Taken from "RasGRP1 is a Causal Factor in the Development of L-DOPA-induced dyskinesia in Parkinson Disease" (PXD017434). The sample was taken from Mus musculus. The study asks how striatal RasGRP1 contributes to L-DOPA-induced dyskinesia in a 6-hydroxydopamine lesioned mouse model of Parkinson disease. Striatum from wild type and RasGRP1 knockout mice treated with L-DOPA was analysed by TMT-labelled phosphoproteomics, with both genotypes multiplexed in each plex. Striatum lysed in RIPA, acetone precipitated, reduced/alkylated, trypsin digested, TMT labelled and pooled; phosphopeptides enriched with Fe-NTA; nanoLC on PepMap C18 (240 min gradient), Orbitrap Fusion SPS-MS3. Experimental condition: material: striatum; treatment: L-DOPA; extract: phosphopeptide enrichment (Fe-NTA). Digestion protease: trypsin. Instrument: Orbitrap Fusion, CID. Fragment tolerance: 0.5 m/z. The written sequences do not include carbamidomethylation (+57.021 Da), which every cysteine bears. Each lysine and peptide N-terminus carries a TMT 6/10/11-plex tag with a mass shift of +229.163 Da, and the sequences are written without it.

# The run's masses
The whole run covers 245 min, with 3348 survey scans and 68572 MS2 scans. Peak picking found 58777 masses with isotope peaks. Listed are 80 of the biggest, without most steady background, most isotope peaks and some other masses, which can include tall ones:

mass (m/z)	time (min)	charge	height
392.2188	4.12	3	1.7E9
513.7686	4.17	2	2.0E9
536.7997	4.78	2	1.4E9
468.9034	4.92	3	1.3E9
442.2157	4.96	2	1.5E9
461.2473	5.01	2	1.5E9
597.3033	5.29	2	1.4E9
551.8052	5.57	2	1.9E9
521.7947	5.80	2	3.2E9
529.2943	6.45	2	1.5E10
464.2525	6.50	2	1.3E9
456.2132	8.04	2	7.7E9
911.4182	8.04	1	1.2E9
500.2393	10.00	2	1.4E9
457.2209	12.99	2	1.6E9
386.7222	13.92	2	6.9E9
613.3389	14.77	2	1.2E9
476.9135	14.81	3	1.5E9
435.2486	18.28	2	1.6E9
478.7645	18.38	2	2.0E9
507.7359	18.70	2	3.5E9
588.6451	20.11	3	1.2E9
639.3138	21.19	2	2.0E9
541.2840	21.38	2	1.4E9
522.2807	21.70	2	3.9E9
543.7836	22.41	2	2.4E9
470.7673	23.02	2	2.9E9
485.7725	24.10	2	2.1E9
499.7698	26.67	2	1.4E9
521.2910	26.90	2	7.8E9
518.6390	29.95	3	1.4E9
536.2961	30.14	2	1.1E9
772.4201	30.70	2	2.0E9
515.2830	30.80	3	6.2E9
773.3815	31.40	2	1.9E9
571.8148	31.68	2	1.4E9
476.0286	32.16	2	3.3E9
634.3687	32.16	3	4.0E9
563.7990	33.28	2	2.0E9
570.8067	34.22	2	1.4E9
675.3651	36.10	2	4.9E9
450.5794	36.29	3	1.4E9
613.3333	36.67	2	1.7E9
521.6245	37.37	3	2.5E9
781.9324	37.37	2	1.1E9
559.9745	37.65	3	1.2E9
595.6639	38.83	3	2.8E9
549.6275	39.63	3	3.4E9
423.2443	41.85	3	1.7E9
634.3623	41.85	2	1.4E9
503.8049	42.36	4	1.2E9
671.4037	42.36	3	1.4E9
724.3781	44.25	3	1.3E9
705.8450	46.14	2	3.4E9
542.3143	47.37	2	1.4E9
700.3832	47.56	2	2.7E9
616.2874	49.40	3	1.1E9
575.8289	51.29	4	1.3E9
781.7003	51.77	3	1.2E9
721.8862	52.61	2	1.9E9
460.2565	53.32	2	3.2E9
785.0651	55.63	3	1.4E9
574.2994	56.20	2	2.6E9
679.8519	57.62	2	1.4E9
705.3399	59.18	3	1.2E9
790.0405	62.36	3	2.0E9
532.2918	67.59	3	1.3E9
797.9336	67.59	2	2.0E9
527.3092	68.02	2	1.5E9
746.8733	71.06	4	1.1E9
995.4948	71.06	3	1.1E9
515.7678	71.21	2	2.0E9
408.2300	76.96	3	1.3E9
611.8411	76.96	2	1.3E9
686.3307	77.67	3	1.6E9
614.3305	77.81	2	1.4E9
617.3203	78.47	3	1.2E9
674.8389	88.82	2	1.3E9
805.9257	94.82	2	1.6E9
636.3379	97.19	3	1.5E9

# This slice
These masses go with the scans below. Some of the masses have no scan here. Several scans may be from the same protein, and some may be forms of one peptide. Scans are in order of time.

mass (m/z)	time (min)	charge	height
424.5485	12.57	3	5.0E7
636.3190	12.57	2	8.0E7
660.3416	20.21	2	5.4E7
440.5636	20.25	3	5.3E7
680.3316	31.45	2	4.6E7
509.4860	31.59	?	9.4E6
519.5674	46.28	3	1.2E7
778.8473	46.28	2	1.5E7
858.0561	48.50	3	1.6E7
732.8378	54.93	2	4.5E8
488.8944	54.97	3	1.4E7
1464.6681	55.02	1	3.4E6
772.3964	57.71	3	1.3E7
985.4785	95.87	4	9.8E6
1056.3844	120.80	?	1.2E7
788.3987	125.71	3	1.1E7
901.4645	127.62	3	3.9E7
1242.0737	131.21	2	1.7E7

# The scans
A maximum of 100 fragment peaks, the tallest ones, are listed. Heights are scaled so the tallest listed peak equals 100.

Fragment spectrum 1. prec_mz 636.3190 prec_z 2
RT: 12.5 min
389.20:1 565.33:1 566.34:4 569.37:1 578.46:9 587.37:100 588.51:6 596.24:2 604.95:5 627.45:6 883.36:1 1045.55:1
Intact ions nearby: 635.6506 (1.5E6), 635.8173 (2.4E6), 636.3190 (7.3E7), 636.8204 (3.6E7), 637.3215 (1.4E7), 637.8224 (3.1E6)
Ion assignments: y3 +TLR 389.20 | b6 883.36 | p-H3PO4^2 587.37 | p-H2O^2 627.45
Best hit: RGS[+79.9663]SGETLR [very low]; alternatively RGSS[+79.9663]GETLR [very low]
The peaks do not settle the modification site.

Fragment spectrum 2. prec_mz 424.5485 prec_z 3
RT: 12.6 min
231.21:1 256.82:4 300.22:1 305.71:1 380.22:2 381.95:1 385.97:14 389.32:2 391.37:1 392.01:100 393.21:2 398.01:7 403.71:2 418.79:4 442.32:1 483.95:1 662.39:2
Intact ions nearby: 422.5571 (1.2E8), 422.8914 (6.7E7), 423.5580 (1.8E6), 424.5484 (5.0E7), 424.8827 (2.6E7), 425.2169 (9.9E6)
Ion assignments: y3 +TLR 389.32 | y6 +SGE 662.39 | b1 +R 385.97 | b3-H3PO4^2 256.82 | p-H3PO4^3 392.01 | p-H2O^3 418.79
Best hit: RGS[+79.9663]SGETLR [very high]

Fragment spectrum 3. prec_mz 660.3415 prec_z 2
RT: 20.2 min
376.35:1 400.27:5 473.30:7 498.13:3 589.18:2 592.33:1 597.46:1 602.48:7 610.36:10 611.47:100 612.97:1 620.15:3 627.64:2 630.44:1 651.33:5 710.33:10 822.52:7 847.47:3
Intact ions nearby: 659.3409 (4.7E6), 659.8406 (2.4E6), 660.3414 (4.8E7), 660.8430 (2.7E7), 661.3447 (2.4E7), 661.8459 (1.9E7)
Ion assignments: y1 +K 376.35 | y2 +P 473.30 | y3 +H 610.36 | y5 +PD 822.52 | b2 +TS[+79.9663] 498.13 | b4 +PD 710.33 | b5 +H 847.47 | b2-H3PO4 400.27 | p-H3PO4^2 611.47 | p-H2O^2 651.33
Best hit: TS[+79.9663]PDHPK [high]; alternatively T[+79.9663]SPDHPK [very low]
The peaks do not settle the modification site.

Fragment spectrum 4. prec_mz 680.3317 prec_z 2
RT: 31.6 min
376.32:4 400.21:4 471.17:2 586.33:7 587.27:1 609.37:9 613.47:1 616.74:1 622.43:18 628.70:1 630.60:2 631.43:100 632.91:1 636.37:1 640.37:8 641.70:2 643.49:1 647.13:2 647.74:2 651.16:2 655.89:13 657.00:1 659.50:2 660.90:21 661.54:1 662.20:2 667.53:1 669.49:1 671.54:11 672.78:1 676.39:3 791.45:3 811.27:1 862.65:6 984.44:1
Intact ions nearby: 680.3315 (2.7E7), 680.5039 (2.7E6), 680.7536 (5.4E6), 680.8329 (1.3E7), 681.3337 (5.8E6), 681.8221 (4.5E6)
Ion assignments: y1 +K 376.32 | y4 +GNE 676.39 | y5 +D 791.45 | y6 +A 862.65 | y4-NH3 659.50 | b2-H3PO4 400.21 | b4-H3PO4 586.33 | p-H3PO4^2 631.43 | p-H2O^2 671.54 | b4-H3PO4 13C 587.27
Best hit: TS[+79.9663]ADGNEK [moderate]; alternatively T[+79.9663]SADGNEK [very low]
The peaks do not settle the modification site.

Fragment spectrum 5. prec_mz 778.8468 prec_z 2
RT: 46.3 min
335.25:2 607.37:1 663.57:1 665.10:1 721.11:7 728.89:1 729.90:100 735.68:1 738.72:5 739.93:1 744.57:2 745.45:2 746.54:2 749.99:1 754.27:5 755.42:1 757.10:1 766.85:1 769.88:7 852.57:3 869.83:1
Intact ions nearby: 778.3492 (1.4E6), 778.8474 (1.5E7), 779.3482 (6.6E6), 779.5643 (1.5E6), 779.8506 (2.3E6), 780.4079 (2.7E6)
Ion assignments: b5-H3PO4 607.37 | b6-H3PO4 754.27 | p-H3PO4^2 729.90 | p-H2O^2 769.88 | b6-H3PO4 13C 755.42
Best hit: GHGGS[+79.9663]FIQECR [high]

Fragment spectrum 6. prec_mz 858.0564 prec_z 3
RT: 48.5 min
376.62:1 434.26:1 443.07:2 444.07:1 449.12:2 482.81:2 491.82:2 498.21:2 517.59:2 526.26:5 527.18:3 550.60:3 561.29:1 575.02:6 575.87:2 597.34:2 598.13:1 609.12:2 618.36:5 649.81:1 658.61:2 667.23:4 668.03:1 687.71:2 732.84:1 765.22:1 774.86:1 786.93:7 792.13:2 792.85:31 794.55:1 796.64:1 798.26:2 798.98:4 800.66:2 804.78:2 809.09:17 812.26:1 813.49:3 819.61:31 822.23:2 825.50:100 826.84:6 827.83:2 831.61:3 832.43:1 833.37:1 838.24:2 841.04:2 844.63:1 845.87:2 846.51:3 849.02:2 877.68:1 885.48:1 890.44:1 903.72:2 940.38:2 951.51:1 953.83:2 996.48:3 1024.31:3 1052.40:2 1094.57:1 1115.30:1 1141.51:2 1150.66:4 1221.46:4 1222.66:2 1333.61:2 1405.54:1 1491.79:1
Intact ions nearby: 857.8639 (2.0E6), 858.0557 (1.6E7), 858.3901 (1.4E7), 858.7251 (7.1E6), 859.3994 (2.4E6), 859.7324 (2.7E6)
Ion assignments: b7 1024.31 | y9-H3PO4^2 526.26 | y11-H3PO4^2 618.36 | b10-H3PO4 1141.51 | a7 996.48 | p-H3PO4^3 825.50
Best hit: AQS[+79.9663]VSLEGSAPSPS[+79.9663]PTHTHHR [high]; alternatively AQSVS[+79.9663]LEGSAPSPS[+79.9663]PTHTHHR [very low]
The peaks do not settle the modification site.

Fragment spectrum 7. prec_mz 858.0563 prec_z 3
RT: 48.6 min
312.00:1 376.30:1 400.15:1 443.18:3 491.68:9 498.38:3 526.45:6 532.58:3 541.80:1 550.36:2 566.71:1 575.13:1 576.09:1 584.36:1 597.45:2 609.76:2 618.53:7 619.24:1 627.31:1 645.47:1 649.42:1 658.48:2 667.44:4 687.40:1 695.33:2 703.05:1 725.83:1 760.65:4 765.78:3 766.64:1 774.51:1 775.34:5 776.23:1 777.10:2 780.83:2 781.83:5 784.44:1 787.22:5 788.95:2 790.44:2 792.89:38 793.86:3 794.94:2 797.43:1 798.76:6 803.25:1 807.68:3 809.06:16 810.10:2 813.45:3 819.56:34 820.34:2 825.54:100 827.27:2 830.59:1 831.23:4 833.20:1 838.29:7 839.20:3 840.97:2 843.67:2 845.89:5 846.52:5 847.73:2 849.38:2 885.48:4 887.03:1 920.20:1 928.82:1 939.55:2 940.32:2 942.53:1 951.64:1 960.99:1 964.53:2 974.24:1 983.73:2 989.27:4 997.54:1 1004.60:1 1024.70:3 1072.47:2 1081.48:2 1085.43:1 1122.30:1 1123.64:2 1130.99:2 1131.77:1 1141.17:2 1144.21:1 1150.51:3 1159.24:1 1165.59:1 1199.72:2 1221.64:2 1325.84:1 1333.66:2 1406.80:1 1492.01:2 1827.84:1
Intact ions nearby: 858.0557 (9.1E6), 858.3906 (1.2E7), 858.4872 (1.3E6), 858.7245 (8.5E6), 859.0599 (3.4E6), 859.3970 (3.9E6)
Ion assignments: y4 550.36 | y7 +PTH 885.48 | y7^2 443.18 | y18^2 989.27 | y19^2 +S[+79.9663] 1072.47 | b4 695.33 | b20^2 1199.72 | y9-H3PO4^2 526.45 | y10-H2O^2 609.76 | y14-H2O^2 765.78 | b3-H3PO4 498.38 | b4-H3PO4 597.45 | b8-H3PO4 983.73 | b10-H2O 1221.64 | p-H3PO4^3 825.54
Best hit: AQS[+79.9663]VSLEGSAPSPS[+79.9663]PTHTHHR [high]

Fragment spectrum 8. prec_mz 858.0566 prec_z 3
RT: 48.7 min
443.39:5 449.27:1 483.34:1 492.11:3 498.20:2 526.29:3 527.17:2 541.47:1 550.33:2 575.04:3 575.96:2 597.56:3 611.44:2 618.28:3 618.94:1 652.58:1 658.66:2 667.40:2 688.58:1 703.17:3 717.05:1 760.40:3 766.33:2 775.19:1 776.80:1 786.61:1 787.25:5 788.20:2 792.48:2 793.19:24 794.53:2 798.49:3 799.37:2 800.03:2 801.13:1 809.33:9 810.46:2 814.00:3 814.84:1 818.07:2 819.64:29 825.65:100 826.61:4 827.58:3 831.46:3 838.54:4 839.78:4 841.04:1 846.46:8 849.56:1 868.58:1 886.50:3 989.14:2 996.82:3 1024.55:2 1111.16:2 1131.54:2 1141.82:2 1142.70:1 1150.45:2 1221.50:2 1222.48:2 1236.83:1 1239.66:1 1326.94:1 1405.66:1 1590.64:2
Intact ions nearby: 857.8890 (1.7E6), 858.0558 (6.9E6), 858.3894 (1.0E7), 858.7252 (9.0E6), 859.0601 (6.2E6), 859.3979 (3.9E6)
Ion assignments: y7^2 443.39 | b7 1024.55 | y9-H3PO4^2 526.29 | y11-H3PO4^2 618.28 | b10-NH3 1222.48 | p-H3PO4^3 825.65
Best hit: AQS[+79.9663]VSLEGSAPSPS[+79.9663]PTHTHHR [low]; alternatively AQS[+79.9663]VSLEGSAPS[+79.9663]PSPTHTHHR [very low]; alternatively AQSVS[+79.9663]LEGSAPSPS[+79.9663]PTHTHHR [very low]; alternatively AQSVS[+79.9663]LEGSAPS[+79.9663]PSPTHTHHR [very low]
The peaks do not settle the modification site.

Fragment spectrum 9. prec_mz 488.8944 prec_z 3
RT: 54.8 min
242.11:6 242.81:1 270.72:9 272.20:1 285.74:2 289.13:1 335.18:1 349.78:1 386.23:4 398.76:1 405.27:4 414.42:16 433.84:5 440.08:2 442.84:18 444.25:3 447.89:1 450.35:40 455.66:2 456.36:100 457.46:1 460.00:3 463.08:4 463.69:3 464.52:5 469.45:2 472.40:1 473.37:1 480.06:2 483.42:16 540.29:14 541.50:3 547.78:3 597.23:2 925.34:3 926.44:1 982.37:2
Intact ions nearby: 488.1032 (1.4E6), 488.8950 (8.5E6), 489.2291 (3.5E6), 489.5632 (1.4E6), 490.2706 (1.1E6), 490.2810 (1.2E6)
Ion assignments: y4 386.23 | y5 +P 483.42 | y5^2 242.11 | y6^2 +G 270.72 | b7 925.34 | b7^2 463.08 | b8 +G 982.37 | b7-H3PO4^2 414.42 | b8-H3PO4^2 442.84 | y6 or b9^2 540.29 | p-H3PO4^3 456.36 | b7 13C 926.44
Best hit: GGLS[+79.9663]DGEGPPGGR [very high]

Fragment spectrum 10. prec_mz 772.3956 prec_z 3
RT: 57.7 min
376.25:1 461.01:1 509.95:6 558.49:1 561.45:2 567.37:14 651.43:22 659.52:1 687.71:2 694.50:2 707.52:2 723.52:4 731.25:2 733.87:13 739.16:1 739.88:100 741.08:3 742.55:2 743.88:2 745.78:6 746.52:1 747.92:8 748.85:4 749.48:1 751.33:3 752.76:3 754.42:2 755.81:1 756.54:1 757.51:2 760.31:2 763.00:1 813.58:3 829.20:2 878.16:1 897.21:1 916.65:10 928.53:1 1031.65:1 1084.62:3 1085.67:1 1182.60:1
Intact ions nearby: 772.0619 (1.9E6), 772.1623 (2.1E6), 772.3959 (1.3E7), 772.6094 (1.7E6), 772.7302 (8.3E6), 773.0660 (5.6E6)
Ion assignments: y3 +QGK 561.45 | y6 +PEE 916.65 | b6^2 509.95 | b7^2 +D 567.37 | b11^2 813.58 | y8-H3PO4 1084.62 | b9-H3PO4^2 651.43 | b12-H3PO4^2 829.20 | p-H3PO4^3 739.88 | y8-H3PO4 13C 1085.67
Best hit: TSGAKDDVS[+79.9663]PEEQGK [very high]

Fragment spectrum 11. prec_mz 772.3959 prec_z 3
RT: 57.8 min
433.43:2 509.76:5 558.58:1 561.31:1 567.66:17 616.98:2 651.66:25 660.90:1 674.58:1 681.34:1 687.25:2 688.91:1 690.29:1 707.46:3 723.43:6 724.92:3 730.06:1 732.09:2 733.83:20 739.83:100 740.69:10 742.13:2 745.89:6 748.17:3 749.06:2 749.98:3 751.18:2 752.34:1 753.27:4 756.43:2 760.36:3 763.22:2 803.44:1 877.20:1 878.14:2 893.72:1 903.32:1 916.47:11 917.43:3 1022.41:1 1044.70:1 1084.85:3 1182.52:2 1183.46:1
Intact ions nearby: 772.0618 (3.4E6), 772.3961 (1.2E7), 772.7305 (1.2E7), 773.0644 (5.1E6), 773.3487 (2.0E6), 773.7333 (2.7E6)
The same precursor as scan 10 and at about the same time. The peaks in common include that scan's b6^2, b7^2 and y6.
Ion assignments: y2 +GK 433.43 | y6 916.47 | y8 +VS[+79.9663] 1182.52 | b6^2 509.76 | b7^2 +D 567.66 | b9-H3PO4^2 651.66 | p-H3PO4^3 739.83 | y6 13C 917.43 | y8 13C 1183.46
Best hit: TSGAKDDVS[+79.9663]PEEQGK [very high]

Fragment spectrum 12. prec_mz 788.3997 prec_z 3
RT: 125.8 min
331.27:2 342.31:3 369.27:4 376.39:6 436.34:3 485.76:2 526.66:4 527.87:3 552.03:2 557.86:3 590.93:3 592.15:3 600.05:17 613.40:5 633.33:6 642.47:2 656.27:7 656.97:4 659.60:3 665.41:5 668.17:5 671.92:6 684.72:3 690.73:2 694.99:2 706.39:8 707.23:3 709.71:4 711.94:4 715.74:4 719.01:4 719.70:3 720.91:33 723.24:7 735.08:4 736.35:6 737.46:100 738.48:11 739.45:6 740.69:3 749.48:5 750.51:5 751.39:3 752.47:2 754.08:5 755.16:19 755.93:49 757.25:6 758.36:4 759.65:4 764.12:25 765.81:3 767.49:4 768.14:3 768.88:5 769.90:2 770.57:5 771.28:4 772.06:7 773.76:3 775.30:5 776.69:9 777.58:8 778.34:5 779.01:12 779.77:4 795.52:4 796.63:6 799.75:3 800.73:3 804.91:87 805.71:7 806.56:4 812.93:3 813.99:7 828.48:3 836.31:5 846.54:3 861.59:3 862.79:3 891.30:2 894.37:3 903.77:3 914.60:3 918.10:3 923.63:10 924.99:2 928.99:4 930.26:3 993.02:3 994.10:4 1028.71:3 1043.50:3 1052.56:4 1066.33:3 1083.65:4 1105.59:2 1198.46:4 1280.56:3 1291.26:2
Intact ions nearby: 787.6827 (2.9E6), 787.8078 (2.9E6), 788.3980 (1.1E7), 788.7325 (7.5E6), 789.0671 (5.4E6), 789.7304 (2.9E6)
Ion assignments: y1 +K 376.39 | y4 +PTY 737.46 | y6 +SV 923.63 | y7 +E 1052.56 | b6 1083.65 | b7^2 +D 600.05 | b9^2 +IE 720.91 | b10^2 +S 764.12 | b9-H3PO4^2 671.92 | b11-H2O^2 804.91 | p-H3PO4^3 755.93 | y4 13C 738.48
Best hit: RHS[+79.9663]S[+79.9663]LIDIESVPTYK [very high]

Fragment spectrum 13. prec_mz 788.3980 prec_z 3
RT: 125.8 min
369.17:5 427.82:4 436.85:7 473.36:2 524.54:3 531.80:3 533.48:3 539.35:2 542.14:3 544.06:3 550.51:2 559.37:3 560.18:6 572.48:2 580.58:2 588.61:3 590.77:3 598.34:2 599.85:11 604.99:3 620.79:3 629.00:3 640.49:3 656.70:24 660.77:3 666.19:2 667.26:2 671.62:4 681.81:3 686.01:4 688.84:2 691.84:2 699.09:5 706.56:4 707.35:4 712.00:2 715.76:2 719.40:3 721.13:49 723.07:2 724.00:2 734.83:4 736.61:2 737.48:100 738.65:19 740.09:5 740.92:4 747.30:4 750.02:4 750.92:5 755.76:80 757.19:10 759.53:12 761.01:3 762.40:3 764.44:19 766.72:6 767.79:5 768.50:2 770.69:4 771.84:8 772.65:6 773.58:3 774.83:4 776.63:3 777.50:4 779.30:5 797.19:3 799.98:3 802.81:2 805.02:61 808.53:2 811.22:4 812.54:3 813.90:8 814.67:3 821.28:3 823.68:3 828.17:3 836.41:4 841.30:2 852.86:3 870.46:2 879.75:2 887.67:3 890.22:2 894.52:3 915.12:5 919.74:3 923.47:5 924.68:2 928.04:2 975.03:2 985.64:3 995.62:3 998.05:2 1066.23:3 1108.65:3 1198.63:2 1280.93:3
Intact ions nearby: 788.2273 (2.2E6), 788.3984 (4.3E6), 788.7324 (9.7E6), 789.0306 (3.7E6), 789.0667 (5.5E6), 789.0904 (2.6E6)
The same precursor as scan 12 and at about the same time. Recurring here: that scan's b7^2, b9^2, b10^2, y4 and y6.
Ion assignments: y2 +YK 539.35 | y4 +PT 737.48 | y5 +V 836.41 | y6 +S 923.47 | b7 1198.63 | b7^2 599.85 | b8^2 +I 656.70 | b9^2 +E 721.13 | b10^2 +S 764.44 | b4-H3PO4 759.53 | b11-H2O^2 805.02 | b11^2 or b12-H3PO4^2 813.90 | p-H3PO4^3 755.76 | y4 13C 738.65
Best hit: RHS[+79.9663]S[+79.9663]LIDIESVPTYK [very high]

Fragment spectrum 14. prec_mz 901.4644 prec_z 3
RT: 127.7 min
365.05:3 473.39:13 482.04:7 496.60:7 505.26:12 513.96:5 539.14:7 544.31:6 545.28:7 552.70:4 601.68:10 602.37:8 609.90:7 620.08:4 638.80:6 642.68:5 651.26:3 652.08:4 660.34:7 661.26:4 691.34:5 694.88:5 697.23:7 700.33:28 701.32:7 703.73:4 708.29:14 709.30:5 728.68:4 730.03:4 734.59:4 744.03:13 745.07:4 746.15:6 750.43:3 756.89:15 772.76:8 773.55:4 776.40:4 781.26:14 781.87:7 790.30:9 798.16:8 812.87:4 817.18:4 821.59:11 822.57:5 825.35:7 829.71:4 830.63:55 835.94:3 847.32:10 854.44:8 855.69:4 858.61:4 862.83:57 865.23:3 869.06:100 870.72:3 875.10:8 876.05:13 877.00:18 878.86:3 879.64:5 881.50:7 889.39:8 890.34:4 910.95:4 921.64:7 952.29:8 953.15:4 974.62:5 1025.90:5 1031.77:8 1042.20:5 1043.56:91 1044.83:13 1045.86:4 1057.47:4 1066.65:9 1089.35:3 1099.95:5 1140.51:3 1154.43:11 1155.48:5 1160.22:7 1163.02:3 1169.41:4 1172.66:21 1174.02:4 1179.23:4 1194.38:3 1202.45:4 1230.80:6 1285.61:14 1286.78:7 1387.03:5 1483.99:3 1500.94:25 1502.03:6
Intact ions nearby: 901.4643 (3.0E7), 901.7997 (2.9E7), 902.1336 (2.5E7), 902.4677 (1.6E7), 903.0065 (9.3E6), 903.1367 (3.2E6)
Ion assignments: y2 +EK 505.26 | y5 +NID 847.32 | y7 +PV 1043.56 | y8 +E 1172.66 | y9 +I 1285.61 | y11 +NT 1500.94 | y13^2 +HI 876.05 | y17^2 1066.65 | b7 952.29 | b8 +H 1089.35 | b9 +I 1202.45 | b9^2 601.68 | b13^2 830.63 | b4-H3PO4 544.31 | b7-H3PO4 854.44 | b10-H3PO4^2 609.90 | b11-H3PO4^2 660.34 | b11-H2O^2 700.33 | b12-H2O^2 756.89 | b13-H3PO4^2 781.26 | b13-H2O^2 821.59 | b15-H3PO4^2 879.64 | p-H3PO4^3 869.06 | b7 13C 953.15 | y9 13C 1286.78 | y11 13C 1502.03
Best hit: SSS[+79.9663]APNVHINTIEPVNIDEK [low]; alternatively SS[+79.9663]SAPNVHINTIEPVNIDEK [very low]; alternatively S[+79.9663]SSAPNVHINTIEPVNIDEK [very low]
The peaks do not settle the modification site.

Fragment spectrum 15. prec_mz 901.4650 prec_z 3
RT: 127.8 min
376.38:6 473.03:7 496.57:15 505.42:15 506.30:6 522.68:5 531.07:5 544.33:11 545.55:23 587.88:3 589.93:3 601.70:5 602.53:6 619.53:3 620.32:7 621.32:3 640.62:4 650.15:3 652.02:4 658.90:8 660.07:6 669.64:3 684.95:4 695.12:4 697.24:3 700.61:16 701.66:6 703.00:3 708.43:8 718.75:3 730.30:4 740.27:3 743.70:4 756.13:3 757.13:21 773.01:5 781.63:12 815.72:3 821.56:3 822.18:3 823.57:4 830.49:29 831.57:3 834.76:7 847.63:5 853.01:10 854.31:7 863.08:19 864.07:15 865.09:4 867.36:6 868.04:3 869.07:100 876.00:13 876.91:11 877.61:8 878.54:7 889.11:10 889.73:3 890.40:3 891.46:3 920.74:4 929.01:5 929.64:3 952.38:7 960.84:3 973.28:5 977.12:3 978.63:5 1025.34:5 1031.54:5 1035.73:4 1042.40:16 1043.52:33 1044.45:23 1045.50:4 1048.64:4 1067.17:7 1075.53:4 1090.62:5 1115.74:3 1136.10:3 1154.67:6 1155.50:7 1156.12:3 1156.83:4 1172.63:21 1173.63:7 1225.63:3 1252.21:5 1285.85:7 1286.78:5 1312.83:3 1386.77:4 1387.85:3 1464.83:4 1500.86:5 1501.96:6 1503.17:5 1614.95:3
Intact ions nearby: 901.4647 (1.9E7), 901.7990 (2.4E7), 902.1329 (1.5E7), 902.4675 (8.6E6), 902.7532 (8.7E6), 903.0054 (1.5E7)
Ion assignments: y2 +EK 505.42 | y3 +D 620.32 | y7 1043.52 | y8 +E 1172.63 | y9 +I 1285.85 | y10 +T 1386.77 | y11 +N 1500.86 | y13^2 +HI 876.00 | b7 952.38 | b8^2 +H 545.55 | b10^2 +IN 658.90 | b17^2 1042.40 | y8-H2O 1154.67 | b4-H3PO4 544.33 | b8-H3PO4^2 496.57 | b11-H2O^2 700.61 | b12-H2O^2 757.13 | b13-H3PO4^2 781.63 | b13^2 or y5-NH3 830.49 | p-H3PO4^3 869.07 | y2 13C 506.30 | y3 13C 621.32 | y7 13C 1044.45 | y8 13C 1173.63 | y9 13C 1286.78 | y10 13C 1387.85
Best hit: SSS[+79.9663]APNVHINTIEPVNIDEK [low]; alternatively S[+79.9663]SSAPNVHINTIEPVNIDEK [very low]; alternatively SS[+79.9663]SAPNVHINTIEPVNIDEK [very low]
The peaks do not settle the modification site.

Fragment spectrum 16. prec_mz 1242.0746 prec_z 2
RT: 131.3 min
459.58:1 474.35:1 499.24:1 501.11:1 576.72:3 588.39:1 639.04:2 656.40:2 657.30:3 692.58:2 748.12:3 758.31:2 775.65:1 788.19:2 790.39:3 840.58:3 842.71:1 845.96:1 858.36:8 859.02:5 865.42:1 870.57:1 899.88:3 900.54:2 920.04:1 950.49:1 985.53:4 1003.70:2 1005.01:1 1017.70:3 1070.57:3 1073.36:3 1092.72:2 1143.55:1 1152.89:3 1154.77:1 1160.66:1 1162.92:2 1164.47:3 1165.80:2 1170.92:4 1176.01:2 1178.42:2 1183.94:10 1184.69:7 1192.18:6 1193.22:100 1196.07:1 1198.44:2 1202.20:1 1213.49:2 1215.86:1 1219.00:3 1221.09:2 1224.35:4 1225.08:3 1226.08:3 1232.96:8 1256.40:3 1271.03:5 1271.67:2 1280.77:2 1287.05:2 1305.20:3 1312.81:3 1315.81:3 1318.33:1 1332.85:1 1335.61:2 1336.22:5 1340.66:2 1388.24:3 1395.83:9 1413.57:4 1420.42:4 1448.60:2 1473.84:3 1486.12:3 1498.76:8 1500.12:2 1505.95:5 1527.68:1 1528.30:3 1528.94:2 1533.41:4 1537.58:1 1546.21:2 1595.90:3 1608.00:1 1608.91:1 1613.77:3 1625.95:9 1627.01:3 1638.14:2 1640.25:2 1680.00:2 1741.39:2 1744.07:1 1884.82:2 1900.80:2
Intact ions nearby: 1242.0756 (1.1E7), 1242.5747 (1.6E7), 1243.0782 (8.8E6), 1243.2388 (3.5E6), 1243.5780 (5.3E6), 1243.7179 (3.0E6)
Ion assignments: y8 858.36 | y10 +PD 1070.57 | y11 +I 1183.94 | y12 +E 1312.81 | y13 +W 1498.76 | y14 +D 1613.77 | b6 985.53 | b9 +WEI 1413.57 | b11 +PD 1625.95 | y6-NH3 656.40 | y8-H2O 840.58 | y14-H2O 1595.90 | y17-H3PO4 1884.82 | b4-H3PO4 657.30 | b7-H3PO4 1073.36 | b9-H3PO4 1315.81 | b9-H2O 1395.83 | b11-H3PO4 1527.68 | p-H3PO4^2 1193.22 | b11 13C 1627.01
Best hit: RDSS[+79.9663]DDWEIPDGQITVGQR [moderate]; alternatively RDS[+79.9663]SDDWEIPDGQITVGQR [very low]
The peaks do not settle the modification site.

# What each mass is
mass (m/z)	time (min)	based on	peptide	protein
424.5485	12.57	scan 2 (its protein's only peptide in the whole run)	RGS[+79.9663]SGETLR	Grm5 (rests on one peptide)
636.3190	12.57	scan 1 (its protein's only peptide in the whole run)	RGS[+79.9663]SGETLR (only a guess)	Grm5, if the peptide is right (rests on one peptide)
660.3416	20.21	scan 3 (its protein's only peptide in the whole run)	TS[+79.9663]PDHPK (site uncertain)	Fhip2a (rests on one peptide)
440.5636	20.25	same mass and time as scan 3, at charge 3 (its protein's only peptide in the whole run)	TS[+79.9663]PDHPK (site uncertain)	Fhip2a (rests on one peptide)
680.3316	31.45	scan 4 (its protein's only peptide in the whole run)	TS[+79.9663]ADGNEK (site uncertain)	Ywhag (rests on one peptide)
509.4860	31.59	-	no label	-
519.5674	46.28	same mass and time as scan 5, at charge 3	GHGGS[+79.9663]FIQECR	Prickle2
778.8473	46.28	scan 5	GHGGS[+79.9663]FIQECR	Prickle2
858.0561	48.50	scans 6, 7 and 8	AQS[+79.9663]VSLEGSAPSPS[+79.9663]PTHTHHR	Rasgrp2
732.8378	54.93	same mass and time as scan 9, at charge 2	GGLS[+79.9663]DGEGPPGGR	Sv2a
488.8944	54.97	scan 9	GGLS[+79.9663]DGEGPPGGR	Sv2a
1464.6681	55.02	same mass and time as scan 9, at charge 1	GGLS[+79.9663]DGEGPPGGR	Sv2a
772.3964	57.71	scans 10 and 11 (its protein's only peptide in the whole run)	TSGAKDDVS[+79.9663]PEEQGK	Palm3 (rests on one peptide)
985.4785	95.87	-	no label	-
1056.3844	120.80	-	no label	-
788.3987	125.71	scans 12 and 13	RHS[+79.9663]S[+79.9663]LIDIESVPTYK	Rasgrp2
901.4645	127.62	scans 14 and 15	SSS[+79.9663]APNVHINTIEPVNIDEK (site uncertain)	a variant or close relative of Braf
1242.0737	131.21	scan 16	RDSS[+79.9663]DDWEIPDGQITVGQR (site uncertain)	Braf

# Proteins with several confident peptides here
- Scans 6, 7, 8, 12 and 13: 2 peptides of RAS guanyl-releasing protein 2 (Rasgrp2, Q9QUG9). These scans cover residues 114-128 and 552-572 of its 608 residues.
- Scans 14, 15 and 16: 2 peptides of Serine/threonine-protein kinase B-raf (Braf, P28028) or of its close relatives.